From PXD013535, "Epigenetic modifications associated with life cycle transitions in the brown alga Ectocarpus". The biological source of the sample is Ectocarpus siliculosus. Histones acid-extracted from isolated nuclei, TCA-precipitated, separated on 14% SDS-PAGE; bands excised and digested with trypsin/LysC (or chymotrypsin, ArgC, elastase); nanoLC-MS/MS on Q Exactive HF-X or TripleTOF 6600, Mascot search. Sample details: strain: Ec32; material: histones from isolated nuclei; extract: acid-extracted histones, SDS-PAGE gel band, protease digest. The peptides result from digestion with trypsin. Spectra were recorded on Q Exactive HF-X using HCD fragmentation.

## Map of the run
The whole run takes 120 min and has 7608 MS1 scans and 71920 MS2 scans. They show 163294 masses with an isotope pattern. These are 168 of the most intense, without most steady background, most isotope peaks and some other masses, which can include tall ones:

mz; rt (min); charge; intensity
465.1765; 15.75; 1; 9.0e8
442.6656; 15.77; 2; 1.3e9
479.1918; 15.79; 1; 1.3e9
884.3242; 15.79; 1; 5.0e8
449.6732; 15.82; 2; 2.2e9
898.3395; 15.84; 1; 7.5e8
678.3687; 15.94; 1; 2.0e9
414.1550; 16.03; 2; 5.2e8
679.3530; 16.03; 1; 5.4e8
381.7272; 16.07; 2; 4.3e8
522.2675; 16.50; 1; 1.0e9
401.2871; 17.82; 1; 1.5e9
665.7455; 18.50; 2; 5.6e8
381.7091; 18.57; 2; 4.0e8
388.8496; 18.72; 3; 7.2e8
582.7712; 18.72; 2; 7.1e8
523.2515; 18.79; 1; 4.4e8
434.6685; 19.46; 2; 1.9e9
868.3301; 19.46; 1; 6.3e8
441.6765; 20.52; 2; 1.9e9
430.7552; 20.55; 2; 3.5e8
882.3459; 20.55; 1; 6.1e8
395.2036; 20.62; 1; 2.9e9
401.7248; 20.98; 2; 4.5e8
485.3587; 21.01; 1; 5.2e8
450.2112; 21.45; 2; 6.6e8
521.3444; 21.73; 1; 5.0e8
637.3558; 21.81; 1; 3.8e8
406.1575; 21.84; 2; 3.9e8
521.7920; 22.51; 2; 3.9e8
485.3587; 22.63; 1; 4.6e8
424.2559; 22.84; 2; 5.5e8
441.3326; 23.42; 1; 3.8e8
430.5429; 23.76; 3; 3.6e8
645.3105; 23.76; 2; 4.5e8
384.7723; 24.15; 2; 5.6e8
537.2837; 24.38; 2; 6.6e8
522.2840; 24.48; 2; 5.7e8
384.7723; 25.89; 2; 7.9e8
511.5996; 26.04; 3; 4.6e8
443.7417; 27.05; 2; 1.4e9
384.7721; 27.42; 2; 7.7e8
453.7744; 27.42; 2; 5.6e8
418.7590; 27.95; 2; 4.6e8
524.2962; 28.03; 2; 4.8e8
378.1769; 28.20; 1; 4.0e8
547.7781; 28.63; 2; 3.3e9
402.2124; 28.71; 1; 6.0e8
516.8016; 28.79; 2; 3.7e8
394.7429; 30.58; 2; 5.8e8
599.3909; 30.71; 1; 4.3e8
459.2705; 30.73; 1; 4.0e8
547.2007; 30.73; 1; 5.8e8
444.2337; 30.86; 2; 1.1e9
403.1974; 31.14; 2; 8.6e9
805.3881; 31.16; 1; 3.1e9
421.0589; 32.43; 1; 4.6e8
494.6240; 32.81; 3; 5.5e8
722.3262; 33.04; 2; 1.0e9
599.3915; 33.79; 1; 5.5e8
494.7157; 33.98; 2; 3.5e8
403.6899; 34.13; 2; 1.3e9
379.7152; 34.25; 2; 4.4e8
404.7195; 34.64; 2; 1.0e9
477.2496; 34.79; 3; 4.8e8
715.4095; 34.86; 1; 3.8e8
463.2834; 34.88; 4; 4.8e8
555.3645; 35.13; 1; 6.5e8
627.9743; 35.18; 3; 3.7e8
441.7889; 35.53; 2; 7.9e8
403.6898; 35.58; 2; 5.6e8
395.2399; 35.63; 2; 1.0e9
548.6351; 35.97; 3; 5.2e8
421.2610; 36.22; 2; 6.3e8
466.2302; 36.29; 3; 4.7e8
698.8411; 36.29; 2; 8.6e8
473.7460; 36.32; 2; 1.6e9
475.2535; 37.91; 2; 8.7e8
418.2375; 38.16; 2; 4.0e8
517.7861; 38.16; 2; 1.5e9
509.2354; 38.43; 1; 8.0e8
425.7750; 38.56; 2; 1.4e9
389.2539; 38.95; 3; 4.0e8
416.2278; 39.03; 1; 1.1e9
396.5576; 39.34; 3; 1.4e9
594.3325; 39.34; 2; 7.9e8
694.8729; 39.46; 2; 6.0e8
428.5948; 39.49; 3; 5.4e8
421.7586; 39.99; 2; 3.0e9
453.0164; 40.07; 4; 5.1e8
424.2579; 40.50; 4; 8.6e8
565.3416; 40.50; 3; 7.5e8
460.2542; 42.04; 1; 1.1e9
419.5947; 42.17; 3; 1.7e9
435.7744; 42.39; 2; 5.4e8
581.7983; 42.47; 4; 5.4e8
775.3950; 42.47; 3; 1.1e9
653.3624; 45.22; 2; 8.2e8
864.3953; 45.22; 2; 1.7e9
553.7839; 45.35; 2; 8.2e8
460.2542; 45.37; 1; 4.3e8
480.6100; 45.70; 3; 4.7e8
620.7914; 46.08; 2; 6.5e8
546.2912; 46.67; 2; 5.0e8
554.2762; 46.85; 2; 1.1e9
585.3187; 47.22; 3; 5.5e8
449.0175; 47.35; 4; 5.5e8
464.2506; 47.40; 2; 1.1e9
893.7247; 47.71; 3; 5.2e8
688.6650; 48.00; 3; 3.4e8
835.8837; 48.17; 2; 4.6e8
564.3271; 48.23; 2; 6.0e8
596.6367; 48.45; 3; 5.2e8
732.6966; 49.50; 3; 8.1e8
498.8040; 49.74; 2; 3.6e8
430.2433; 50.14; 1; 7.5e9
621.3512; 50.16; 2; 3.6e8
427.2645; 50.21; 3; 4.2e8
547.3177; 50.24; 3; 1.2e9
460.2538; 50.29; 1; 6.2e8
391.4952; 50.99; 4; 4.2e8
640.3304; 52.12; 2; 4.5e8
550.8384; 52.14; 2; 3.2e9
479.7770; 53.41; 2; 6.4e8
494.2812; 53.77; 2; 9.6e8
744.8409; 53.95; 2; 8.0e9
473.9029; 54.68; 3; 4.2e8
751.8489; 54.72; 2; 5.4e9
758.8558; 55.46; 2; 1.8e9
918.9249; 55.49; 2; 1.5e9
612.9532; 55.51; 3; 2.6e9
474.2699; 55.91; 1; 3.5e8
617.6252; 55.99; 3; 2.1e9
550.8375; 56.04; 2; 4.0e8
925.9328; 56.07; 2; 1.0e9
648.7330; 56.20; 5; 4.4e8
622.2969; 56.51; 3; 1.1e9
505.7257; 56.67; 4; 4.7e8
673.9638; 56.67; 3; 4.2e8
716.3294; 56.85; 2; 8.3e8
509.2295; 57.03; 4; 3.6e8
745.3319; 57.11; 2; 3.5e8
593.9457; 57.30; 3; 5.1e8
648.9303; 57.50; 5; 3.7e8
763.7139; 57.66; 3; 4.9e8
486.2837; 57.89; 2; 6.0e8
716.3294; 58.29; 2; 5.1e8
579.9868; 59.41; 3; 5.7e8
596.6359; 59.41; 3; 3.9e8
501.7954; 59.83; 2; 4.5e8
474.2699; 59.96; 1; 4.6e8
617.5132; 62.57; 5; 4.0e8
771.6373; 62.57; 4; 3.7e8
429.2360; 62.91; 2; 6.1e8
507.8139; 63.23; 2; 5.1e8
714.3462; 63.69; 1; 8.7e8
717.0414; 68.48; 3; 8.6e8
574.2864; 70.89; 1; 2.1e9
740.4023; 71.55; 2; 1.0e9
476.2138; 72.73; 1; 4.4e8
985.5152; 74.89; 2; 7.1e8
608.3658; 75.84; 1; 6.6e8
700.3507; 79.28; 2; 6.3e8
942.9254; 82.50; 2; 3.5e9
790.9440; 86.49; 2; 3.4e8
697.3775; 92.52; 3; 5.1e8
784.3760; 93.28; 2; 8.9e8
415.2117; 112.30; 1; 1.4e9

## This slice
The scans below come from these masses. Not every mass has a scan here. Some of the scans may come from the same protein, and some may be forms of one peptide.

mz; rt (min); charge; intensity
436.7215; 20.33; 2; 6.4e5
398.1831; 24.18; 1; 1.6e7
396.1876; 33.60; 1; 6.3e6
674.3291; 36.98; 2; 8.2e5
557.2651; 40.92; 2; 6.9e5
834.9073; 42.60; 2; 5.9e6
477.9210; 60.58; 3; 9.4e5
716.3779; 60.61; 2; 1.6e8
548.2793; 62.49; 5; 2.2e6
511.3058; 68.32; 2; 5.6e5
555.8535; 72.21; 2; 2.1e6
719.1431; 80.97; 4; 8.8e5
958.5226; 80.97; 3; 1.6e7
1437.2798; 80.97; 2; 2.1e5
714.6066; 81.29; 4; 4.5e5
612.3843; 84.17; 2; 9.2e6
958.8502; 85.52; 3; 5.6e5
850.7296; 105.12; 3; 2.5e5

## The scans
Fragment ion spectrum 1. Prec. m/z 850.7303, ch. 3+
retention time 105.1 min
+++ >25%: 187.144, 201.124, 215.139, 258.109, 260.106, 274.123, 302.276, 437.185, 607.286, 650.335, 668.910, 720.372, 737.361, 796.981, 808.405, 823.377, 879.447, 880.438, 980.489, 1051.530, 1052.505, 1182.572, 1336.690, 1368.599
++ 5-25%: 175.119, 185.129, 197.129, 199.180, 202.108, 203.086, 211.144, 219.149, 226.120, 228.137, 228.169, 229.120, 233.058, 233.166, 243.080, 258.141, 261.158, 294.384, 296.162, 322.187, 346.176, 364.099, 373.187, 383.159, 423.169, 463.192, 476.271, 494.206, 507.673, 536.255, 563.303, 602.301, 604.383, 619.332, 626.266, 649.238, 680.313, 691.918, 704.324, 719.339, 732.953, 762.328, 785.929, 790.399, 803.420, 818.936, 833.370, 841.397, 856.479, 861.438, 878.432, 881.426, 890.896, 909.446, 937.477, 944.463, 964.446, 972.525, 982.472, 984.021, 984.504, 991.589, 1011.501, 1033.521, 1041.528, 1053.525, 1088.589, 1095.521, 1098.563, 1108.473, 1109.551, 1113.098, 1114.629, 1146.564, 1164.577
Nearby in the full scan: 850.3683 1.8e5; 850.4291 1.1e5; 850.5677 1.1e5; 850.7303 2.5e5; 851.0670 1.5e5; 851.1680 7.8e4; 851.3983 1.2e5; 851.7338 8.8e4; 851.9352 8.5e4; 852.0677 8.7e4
Matches: unassigned

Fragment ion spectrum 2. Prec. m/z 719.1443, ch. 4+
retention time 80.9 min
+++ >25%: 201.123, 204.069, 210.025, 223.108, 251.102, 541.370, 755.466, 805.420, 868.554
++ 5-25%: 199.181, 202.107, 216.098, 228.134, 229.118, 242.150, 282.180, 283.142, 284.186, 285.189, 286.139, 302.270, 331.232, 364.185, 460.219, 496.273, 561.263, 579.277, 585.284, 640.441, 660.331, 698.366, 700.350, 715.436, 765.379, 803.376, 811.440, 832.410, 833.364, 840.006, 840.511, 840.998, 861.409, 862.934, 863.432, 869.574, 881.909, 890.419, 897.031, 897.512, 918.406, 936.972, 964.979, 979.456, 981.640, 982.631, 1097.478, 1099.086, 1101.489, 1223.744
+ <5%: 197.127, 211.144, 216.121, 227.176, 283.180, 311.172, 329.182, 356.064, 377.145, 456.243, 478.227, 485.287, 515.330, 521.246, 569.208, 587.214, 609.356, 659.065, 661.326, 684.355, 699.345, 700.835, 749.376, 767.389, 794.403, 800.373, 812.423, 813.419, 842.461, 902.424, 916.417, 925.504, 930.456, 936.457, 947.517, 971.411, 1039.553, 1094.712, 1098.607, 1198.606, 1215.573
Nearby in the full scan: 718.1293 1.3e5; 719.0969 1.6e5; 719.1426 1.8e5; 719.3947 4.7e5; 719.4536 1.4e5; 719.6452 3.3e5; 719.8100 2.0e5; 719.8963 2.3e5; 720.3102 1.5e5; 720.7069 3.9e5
Matches:
- SYLNTVSNTTNPTEKEIIIDVPLALK - 0.99
Protein: Photosystem I reaction center subunit III (psaF, D1J7A8)
Ions assigned: {"223.108": "a2", "251.102": "b2", "282.180": "PLA internal", "311.172": "LNT-H2O internal", "329.182": "LNT internal", "331.232": "y3", "364.185": "b3", "456.243": "PTEK internal", "460.219": "b4-H2O", "478.227": "b4", "541.370": "y5", "561.263": "b5-H2O", "579.277": "b5", "585.284": "PTEKE internal", "640.441": "y6", "660.331": "b6-H2O", "661.326": "b6-NH3", "698.366": "PTEKEI internal", "755.466": "y7", "765.379": "b7", "840.006": "y15++", "840.511": "y15++ 13C", "861.409": "b8-H2O", "868.554": "y8", "881.909": "b16-NH3++", "890.419": "b16++", "897.031": "y16++", "981.640": "y9", "1094.712": "y10", "1098.607": "y20++", "1223.744": "y11"}

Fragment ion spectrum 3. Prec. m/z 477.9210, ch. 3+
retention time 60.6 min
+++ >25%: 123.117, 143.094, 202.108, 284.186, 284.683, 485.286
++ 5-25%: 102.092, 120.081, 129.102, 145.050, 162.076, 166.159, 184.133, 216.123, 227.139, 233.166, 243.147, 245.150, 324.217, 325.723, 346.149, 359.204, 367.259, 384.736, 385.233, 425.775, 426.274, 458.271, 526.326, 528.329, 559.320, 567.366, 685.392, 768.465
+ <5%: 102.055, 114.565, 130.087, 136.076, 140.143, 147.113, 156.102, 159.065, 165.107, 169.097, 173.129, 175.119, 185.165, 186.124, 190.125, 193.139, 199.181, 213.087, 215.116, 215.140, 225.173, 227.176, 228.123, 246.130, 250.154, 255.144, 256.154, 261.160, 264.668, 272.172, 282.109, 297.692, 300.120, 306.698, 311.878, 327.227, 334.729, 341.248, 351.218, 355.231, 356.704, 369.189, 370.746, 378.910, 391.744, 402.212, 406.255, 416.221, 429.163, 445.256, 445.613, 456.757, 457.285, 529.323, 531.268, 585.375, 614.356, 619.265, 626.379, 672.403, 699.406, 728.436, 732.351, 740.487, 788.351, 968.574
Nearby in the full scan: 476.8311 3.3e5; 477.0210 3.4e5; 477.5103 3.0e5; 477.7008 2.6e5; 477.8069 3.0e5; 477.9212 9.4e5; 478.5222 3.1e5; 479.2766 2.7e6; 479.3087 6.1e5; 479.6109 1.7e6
Matches:
- FLAPDSEITVSPR - 0.90
Protein: Photosystem I reaction center subunit III (psaF, D1J7A8)
Ions assigned: {"102.055": "immonium E", "120.081": "immonium F", "175.119": "y1", "233.166": "a2", "243.147": "b2-H2O", "255.144": "y2-NH3", "261.160": "b2", "272.172": "y2", "359.204": "y3", "458.271": "y4", "559.320": "y5", "672.403": "y6"}

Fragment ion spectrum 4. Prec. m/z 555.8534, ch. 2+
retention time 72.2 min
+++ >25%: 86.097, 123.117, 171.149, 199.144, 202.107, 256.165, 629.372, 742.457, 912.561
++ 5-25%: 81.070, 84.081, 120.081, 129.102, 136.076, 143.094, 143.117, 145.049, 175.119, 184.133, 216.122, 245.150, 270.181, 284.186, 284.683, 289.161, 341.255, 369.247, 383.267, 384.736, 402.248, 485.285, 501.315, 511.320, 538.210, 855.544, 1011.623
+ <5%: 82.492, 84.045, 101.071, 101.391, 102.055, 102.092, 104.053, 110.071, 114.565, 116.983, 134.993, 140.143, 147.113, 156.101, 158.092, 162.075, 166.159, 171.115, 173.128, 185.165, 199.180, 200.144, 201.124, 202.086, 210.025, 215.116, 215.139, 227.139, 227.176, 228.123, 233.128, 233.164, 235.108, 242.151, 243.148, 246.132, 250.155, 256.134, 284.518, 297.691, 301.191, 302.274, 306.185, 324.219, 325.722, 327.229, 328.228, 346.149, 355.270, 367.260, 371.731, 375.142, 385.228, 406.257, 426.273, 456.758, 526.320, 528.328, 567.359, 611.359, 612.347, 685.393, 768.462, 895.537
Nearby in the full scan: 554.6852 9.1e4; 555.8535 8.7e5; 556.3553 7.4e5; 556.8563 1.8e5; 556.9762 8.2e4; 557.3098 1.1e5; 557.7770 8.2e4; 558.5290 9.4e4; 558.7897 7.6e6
Matches:
- VVGLLQVLNR - 0.99
Protein: Arp2/3 complex 34 kDa subunit (ARP7, D7FR30)
Ions assigned: {"84.045": "immonium Q-NH3", "86.097": "immonium L/I", "101.071": "immonium Q", "143.117": "GL-CO internal", "158.092": "y1-NH3", "171.115": "GL internal", "171.149": "a2", "175.119": "y1", "199.144": "b2", "199.180": "LL-CO internal", "227.176": "LL internal", "242.151": "LQ internal", "256.165": "b3", "270.181": "VGL internal", "289.161": "y2", "341.255": "a4", "369.247": "b4", "371.731": "y6++", "383.267": "VGLL internal", "402.248": "y3", "501.315": "y4", "612.347": "y5-NH3", "629.372": "y5", "742.457": "y6", "855.544": "y7", "895.537": "y8-NH3", "912.561": "y8", "1011.623": "y9"}

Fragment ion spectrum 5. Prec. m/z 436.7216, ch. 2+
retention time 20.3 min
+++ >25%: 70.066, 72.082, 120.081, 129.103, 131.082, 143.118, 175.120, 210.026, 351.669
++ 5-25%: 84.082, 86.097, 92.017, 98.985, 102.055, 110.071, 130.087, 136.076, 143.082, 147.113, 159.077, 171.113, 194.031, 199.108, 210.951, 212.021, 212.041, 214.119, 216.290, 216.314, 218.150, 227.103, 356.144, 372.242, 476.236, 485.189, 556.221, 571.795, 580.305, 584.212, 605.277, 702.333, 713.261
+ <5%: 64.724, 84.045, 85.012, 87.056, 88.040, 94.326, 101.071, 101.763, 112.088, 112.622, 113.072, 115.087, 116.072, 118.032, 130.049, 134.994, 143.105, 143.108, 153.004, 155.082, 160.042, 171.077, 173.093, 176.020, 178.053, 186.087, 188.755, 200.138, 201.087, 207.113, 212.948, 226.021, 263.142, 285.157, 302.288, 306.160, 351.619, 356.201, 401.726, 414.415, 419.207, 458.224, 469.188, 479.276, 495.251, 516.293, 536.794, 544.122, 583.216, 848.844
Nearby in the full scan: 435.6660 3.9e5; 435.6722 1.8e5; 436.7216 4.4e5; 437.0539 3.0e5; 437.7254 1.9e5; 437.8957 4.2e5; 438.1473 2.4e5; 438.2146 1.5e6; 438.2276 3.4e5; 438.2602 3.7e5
Matches:
- AVPEEEAK - 0.95
Protein: Arp2/3 complex 34 kDa subunit (ARP7, D7FR30)
Ions assigned: {"70.066": "immonium P", "72.082": "immonium V", "84.045": "immonium E-H2O", "84.082": "immonium K-NH3", "102.055": "immonium E", "129.103": "y1-H2O", "130.087": "y1-NH3", "143.118": "a2", "147.113": "y1", "171.113": "b2", "200.138": "y2-H2O", "218.150": "y2", "351.669": "y6++", "356.144": "PEE internal", "458.224": "y4-H2O", "476.236": "y4", "485.189": "PEEE internal", "556.221": "PEEEA internal", "605.277": "y5", "702.333": "y6"}

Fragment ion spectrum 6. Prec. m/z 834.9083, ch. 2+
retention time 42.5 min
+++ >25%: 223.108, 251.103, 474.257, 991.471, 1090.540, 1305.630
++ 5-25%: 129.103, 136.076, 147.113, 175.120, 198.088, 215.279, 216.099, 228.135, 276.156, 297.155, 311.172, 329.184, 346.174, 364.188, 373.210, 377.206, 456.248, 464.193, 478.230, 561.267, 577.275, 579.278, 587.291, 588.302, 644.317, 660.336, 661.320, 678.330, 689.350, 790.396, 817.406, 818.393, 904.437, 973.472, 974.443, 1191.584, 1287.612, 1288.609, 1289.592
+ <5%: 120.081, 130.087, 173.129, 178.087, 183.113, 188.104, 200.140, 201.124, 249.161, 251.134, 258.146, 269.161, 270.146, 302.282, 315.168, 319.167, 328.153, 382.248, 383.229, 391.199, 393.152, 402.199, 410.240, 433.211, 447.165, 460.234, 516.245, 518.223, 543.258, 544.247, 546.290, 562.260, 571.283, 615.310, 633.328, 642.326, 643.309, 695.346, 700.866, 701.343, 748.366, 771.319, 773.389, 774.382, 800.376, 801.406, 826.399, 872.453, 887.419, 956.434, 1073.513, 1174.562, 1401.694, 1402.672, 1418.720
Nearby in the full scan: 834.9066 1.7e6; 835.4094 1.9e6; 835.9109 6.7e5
Relative to scan 2, this peptide measures about 1204.75 Da lighter. The peaks in common include scan 2's b2, b3, b4 and b5.
Matches:
- SYLNTVSNTTNPTEK - 0.99
Protein: Photosystem I reaction center subunit III (psaF, D1J7A8)
Ions assigned: {"129.103": "y1-H2O", "130.087": "y1-NH3", "136.076": "immonium Y", "147.113": "y1", "173.129": "TV-CO internal", "183.113": "TV-H2O internal", "188.104": "NT-CO internal", "198.088": "NT-H2O internal", "200.140": "LN-CO internal", "201.124": "TV internal", "216.099": "NT internal", "223.108": "a2", "228.135": "LN internal", "251.103": "b2", "258.146": "y2-H2O", "276.156": "y2", "297.155": "NTV-H2O internal", "311.172": "LNT-H2O internal", "315.168": "NTV internal", "328.153": "PTE internal", "329.184": "LNT internal", "346.174": "b3-H2O", "364.188": "b3", "377.206": "y3", "391.199": "YLN internal", "402.199": "NTVS internal", "456.248": "y4-H2O", "474.257": "y4", "478.230": "b4", "561.267": "b5-H2O", "579.278": "b5", "587.291": "y11-H2O++", "588.302": "y5", "644.317": "y12-H2O++", "660.336": "b6-H2O", "661.320": "b6-NH3", "689.350": "y6", "701.343": "y13-NH3++", "790.396": "y7", "826.399": "p-NH3++", "887.419": "y8-NH3", "904.437": "y8", "974.443": "y9-NH3", "991.471": "y9", "1073.513": "y10-NH3", "1090.540": "y10", "1174.562": "y11-NH3", "1191.584": "y11", "1287.612": "y12-H2O", "1288.609": "y12-NH3", "1305.630": "y12", "1401.694": "y13-NH3", "1418.720": "y13"}

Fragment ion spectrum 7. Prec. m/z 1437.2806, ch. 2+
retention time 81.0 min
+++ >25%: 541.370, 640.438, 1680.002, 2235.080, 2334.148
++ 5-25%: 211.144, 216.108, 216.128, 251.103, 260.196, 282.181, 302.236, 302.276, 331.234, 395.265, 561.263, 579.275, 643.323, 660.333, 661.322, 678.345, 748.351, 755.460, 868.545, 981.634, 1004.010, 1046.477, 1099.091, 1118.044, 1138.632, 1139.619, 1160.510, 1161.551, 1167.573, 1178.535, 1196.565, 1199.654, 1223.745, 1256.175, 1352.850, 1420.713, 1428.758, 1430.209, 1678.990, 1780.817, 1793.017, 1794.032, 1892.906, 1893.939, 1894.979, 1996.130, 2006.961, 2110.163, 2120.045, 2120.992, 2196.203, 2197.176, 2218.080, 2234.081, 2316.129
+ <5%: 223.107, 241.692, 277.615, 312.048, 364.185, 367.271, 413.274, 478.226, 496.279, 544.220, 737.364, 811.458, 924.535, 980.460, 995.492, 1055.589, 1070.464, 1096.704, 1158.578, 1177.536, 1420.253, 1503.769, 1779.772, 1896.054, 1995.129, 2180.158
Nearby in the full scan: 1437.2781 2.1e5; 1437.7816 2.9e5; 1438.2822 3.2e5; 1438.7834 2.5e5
The same neutral mass as scan 2, in a different charge state and at about the same time. Recurring here: scan 2's b5, y3, y5, y6, y7, y8, y9 and y11.
Matches:
- SYLNTVSNTTNPTEKEIIIDVPLALK - 0.99
Protein: Photosystem I reaction center subunit III (psaF, D1J7A8)
Ions assigned: {"211.144": "PL internal", "223.107": "a2", "251.103": "b2", "260.196": "y2", "282.181": "PLA internal", "331.234": "y3", "364.185": "b3", "395.265": "PLAL internal", "478.226": "b4", "541.370": "y5", "561.263": "b5-H2O", "579.275": "b5", "640.438": "y6", "660.333": "b6-H2O", "661.322": "b6-NH3", "678.345": "b6", "748.351": "b7-NH3", "755.460": "y7", "868.545": "y8", "980.460": "b9", "981.634": "y9", "1139.619": "y21-NH3++", "1158.578": "b21-NH3++", "1177.536": "b11-H2O", "1178.535": "b11-NH3", "1223.745": "y11", "1428.758": "p-NH3++", "1678.990": "y15", "1680.002": "y15 13C", "1793.017": "y16", "1794.032": "y16 13C", "1892.906": "b17", "1995.129": "y18", "1996.130": "y18 13C", "2196.203": "y20", "2234.081": "b20", "2316.129": "b21-NH3"}

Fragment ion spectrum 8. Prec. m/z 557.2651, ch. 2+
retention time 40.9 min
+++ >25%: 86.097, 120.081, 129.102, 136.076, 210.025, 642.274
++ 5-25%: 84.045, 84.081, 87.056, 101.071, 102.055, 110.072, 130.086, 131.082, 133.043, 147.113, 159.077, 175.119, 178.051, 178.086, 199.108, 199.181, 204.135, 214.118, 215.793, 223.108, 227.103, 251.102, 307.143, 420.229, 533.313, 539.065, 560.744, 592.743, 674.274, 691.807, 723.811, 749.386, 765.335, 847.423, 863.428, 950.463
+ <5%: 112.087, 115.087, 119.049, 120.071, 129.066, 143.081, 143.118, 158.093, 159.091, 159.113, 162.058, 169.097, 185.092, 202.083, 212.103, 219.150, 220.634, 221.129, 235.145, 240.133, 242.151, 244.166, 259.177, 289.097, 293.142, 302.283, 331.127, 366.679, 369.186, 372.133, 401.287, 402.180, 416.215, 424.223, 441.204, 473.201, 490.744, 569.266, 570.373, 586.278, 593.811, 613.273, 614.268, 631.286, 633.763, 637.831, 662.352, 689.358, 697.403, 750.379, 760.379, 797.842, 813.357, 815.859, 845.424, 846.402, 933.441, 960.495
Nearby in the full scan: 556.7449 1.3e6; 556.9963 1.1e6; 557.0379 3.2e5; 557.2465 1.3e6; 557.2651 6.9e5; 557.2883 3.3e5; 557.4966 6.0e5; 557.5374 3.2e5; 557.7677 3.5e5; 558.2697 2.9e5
Matches:
- YSNSELLCGK - 0.99
Protein: Photosystem I reaction center subunit III (psaF, D1J7A8)
Ions assigned: {"84.045": "immonium E-H2O", "84.081": "immonium K-NH3", "86.097": "immonium L/I", "87.056": "immonium N", "102.055": "immonium E", "129.102": "y1-H2O", "130.086": "y1-NH3", "136.076": "immonium Y", "147.113": "y1", "204.135": "y2", "223.108": "a2", "251.102": "b2", "307.143": "y3", "331.127": "NSE internal", "366.679": "y7-NH3++", "420.229": "y4", "533.313": "y5", "662.352": "y6", "749.386": "y7", "845.424": "y8-H2O", "846.402": "y8-NH3", "863.428": "y8", "933.441": "y9-NH3", "950.463": "y9"}

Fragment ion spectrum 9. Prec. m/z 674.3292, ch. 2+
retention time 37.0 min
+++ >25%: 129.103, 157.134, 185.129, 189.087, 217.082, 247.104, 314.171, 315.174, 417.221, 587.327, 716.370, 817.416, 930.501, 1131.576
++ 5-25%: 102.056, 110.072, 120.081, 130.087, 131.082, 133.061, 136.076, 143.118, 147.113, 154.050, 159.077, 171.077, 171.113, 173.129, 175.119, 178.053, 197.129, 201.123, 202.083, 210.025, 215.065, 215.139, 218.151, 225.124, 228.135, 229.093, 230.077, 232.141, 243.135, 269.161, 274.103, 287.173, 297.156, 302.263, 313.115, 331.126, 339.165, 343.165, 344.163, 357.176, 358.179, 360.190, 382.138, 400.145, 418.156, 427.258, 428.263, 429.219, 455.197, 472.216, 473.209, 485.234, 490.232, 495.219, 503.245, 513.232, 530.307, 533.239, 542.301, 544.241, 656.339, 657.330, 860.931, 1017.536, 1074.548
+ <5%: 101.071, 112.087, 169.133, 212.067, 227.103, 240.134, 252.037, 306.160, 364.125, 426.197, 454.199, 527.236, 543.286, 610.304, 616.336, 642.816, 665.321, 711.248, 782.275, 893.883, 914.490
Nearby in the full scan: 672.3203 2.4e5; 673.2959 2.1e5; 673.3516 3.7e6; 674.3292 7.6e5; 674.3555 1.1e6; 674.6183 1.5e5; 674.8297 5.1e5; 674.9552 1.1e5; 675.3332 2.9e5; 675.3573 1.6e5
Matches:
- SEGGSITEGIGQGR - 0.99
Protein: Cysteine synthase 1 (Esi_0008_0180, D7G728)
Ions assigned: {"101.071": "immonium Q", "102.056": "immonium E", "112.087": "immonium R-NH3", "175.119": "y1", "189.087": "a2", "202.083": "GGS internal", "217.082": "b2", "228.135": "GIG internal", "232.141": "y2", "274.103": "b3", "313.115": "b4-H2O", "331.126": "b4", "357.176": "EGIG internal", "400.145": "b5-H2O", "417.221": "y4", "418.156": "b5", "513.232": "b6-H2O", "530.307": "y5", "587.327": "y6", "665.321": "p-H2O++", "716.370": "y7", "817.416": "y8", "930.501": "y9", "1017.536": "y10", "1074.548": "y11", "1131.576": "y12"}

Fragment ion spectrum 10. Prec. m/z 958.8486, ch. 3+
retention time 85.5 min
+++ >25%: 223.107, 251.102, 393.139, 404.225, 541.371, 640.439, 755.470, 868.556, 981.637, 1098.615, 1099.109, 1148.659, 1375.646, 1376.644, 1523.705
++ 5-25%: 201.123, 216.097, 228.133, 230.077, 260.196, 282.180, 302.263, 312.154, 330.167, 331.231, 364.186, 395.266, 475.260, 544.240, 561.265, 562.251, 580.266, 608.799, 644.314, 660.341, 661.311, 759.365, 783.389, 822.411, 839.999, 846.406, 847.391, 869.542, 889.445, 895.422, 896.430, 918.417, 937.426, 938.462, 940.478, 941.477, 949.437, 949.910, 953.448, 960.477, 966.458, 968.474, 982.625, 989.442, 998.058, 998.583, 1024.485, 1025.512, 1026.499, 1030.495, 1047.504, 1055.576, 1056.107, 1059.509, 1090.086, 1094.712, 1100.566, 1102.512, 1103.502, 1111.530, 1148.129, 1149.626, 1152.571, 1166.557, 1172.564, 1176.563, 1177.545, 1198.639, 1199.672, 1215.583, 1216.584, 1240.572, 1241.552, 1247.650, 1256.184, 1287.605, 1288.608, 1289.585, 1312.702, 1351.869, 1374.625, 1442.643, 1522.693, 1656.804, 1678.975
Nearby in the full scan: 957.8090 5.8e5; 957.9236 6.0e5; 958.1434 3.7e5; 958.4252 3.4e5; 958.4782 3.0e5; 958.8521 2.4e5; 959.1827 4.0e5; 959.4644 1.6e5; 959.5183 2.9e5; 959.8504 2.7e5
Matches:
- SYLNTVSDTTNPTEKEIIIDVPLALK - 0.99
Protein: Photosystem I reaction center subunit III (psaF, D1J7A8) (or a close relative)
Ions assigned: {"201.123": "TV internal", "216.097": "NT internal", "223.107": "a2", "228.133": "LN internal", "251.102": "b2", "260.196": "y2", "282.180": "PLA internal", "312.154": "DVP internal", "331.231": "y3", "364.186": "b3", "395.266": "PLAL internal", "541.371": "y5", "561.265": "b5-H2O", "562.251": "b5-NH3", "640.439": "y6", "660.341": "b6-H2O", "661.311": "b6-NH3", "755.470": "y7", "839.999": "y15++", "868.556": "y8", "938.462": "b17-H2O++", "981.637": "y9", "998.058": "y18++", "1055.576": "y19++", "1090.086": "y20-H2O++", "1094.712": "y10", "1099.109": "y20++", "1148.659": "y21++", "1247.650": "y23-NH3++", "1256.184": "y23++", "1312.702": "y24++", "1351.869": "y12", "1376.644": "b13-H2O", "1523.705": "b14", "1678.975": "y15"}

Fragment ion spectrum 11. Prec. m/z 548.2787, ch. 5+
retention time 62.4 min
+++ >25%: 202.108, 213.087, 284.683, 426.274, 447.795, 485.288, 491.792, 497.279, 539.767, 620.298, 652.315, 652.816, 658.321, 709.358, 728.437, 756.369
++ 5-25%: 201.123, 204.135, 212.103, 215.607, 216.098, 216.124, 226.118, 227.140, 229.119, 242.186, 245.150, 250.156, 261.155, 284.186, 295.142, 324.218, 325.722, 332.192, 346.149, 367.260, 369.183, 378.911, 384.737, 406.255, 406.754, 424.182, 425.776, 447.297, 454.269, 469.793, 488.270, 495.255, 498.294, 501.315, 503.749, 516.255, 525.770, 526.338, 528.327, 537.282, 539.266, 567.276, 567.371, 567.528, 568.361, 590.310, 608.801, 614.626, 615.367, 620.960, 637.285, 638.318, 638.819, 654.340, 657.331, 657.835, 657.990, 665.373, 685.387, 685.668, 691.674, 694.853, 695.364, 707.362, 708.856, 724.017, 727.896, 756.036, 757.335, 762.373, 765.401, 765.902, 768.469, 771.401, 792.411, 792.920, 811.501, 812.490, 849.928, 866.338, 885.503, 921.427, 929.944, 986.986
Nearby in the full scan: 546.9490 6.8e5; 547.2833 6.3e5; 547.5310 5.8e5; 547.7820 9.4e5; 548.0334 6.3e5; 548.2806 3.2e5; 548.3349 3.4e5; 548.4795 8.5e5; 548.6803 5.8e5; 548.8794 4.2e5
Matches: no confident match

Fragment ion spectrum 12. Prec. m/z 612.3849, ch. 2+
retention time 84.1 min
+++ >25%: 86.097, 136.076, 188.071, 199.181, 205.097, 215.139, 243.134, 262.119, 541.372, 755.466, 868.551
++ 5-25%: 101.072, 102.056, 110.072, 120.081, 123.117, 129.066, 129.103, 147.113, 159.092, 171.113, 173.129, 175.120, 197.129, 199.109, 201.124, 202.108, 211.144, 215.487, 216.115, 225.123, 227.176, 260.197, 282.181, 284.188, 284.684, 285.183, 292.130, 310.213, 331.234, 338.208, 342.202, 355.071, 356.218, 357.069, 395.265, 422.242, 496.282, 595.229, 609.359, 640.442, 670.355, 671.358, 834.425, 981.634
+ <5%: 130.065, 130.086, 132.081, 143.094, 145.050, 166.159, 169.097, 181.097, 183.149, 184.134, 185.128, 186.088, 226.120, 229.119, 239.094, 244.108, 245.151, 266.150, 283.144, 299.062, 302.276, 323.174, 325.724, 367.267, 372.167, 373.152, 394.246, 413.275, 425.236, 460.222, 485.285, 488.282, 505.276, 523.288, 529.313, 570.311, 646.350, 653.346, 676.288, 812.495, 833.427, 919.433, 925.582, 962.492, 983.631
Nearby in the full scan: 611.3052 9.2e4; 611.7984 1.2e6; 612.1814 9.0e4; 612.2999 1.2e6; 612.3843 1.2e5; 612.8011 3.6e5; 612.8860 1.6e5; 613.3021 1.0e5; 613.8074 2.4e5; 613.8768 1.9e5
Relative to scan 7, this peptide measures about 1649.79 Da lighter. Shared peaks include scan 7's y2, y3, y5, y6, y7, y8 and y9.
Matches:
- EIIIDVPLALK - 0.99
Protein: Photosystem I reaction center subunit III (psaF, D1J7A8)
Ions assigned: {"86.097": "immonium L/I", "102.056": "a1", "129.103": "y1-H2O", "130.086": "y1-NH3", "147.113": "y1", "183.149": "PL-CO internal", "185.128": "LA internal", "197.129": "VP internal", "199.181": "II-CO internal", "201.124": "ID-CO internal", "211.144": "PL internal", "215.139": "a2", "225.123": "b2-H2O", "227.176": "II internal", "229.119": "ID internal", "243.134": "b2", "260.197": "y2", "282.181": "PLA internal", "310.213": "VPL internal", "331.234": "y3", "338.208": "b3-H2O", "342.202": "IID internal", "356.218": "b3", "395.265": "PLAL internal", "541.372": "y5", "640.442": "y6", "755.466": "y7", "868.551": "y8", "981.634": "y9"}

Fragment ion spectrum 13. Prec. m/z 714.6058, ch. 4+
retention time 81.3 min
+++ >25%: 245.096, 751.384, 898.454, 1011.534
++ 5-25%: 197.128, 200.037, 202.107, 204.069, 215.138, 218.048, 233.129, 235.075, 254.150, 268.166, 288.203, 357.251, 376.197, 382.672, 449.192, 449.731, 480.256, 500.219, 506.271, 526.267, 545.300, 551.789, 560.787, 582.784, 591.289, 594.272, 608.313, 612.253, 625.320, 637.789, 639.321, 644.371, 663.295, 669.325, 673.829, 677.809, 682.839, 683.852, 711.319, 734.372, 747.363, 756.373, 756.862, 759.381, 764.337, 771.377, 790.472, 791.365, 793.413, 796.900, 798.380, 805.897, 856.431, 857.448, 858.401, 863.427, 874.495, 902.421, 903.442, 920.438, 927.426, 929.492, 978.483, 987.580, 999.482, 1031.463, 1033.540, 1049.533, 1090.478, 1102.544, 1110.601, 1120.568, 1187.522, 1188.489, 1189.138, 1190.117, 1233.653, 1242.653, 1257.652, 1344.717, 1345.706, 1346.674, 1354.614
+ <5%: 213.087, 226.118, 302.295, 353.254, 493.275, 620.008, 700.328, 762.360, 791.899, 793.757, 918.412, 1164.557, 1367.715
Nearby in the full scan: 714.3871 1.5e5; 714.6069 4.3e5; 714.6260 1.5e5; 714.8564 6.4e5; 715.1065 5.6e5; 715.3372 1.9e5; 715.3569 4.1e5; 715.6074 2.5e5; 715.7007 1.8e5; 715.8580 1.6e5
Matches:
- SM[Oxidation]PM[Oxidation]PPSHTPVGFLSFVIFPQHVDR - 0.90
Protein: Arp2/3 complex 34 kDa subunit (ARP7, D7FR30)
Ions assigned: {"235.075": "b2", "254.150": "PVG internal", "376.197": "y6++", "449.192": "b8++", "449.731": "y7++", "506.271": "y8++", "526.267": "y4", "620.008": "y16+++", "663.295": "PM[Oxidation]PPSH internal", "734.372": "y6-NH3", "747.363": "b14-H2O++", "751.384": "y6", "898.454": "y7", "929.492": "y16++", "1011.534": "y8", "1110.601": "y9", "1189.138": "y21++", "1257.652": "y10", "1344.717": "y11"}
Looks chimeric with: ALLELHLPPEEMYQSFAR (3+), giving y4 480.256, y5 608.313, y6 771.377, y7 902.421, y8 1031.463, y11 1354.614

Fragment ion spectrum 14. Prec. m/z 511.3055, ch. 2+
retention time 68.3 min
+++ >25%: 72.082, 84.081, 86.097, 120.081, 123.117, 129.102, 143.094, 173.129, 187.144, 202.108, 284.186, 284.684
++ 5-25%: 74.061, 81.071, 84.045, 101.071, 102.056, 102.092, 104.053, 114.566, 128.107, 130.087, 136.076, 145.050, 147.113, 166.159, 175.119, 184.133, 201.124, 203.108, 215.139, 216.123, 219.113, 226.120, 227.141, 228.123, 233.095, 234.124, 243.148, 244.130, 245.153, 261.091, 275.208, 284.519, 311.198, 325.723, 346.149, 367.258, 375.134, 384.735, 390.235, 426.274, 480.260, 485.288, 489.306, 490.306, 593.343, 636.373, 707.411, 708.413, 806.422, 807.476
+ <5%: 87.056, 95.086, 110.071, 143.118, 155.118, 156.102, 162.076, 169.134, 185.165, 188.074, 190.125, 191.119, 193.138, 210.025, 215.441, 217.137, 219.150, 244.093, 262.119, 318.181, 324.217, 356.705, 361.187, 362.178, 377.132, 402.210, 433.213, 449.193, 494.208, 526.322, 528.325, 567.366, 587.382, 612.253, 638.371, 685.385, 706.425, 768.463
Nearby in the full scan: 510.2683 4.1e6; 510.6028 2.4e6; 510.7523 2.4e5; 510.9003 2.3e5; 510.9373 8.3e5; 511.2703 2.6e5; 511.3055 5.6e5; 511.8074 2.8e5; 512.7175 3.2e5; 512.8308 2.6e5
Matches:
- TITLLTGFR - 0.98
Protein: Arp2/3 complex 34 kDa subunit (ARP7, D7FR30)
Ions assigned: {"74.061": "a1", "86.097": "immonium L/I", "120.081": "immonium F", "175.119": "y1", "187.144": "a2", "215.139": "b2", "362.178": "y3-NH3", "480.260": "y4", "593.343": "y5", "706.425": "y6", "807.476": "y7"}

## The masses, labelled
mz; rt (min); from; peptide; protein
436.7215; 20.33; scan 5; AVPEEEAK; ARP7
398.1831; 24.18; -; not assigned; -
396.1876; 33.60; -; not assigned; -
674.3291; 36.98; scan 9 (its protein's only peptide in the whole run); SEGGSITEGIGQGR; Cysteine synthase 1 (D7G728) (rests on one peptide)
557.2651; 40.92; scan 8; YSNSELLCGK; psaF
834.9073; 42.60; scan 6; SYLNTVSNTTNPTEK; psaF
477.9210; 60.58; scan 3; FLAPDSEITVSPR; psaF
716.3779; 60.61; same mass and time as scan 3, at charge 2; FLAPDSEITVSPR; psaF
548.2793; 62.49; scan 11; not assigned; -
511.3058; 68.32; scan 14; TITLLTGFR; ARP7
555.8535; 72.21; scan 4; VVGLLQVLNR; ARP7
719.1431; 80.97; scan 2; SYLNTVSNTTNPTEKEIIIDVPLALK; psaF
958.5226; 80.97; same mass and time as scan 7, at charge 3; SYLNTVSNTTNPTEKEIIIDVPLALK; psaF
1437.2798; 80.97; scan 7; SYLNTVSNTTNPTEKEIIIDVPLALK; psaF
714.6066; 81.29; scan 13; SM[Oxidation]PM[Oxidation]PPSHTPVGFLSFVIFPQHVDR; ARP7
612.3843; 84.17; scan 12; EIIIDVPLALK; psaF
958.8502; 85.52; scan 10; SYLNTVSDTTNPTEKEIIIDVPLALK; psaF (or a close relative)
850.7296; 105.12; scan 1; not assigned; -

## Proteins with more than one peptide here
- Scans 2, 3, 6, 7, 8, 10 and 12: 6 peptides of Photosystem I reaction center subunit III (psaF, D1J7A8). These scans cover residues 112-121, 159-184 and 205-217 of its 217 residues. 1 of the peptides could also come from a close relative.
- Scans 4, 5, 13 and 14: 4 peptides of Arp2/3 complex 34 kDa subunit (ARP7, D7FR30). These scans cover residues 91-115, 121-129 and 151-168 of its 181 residues.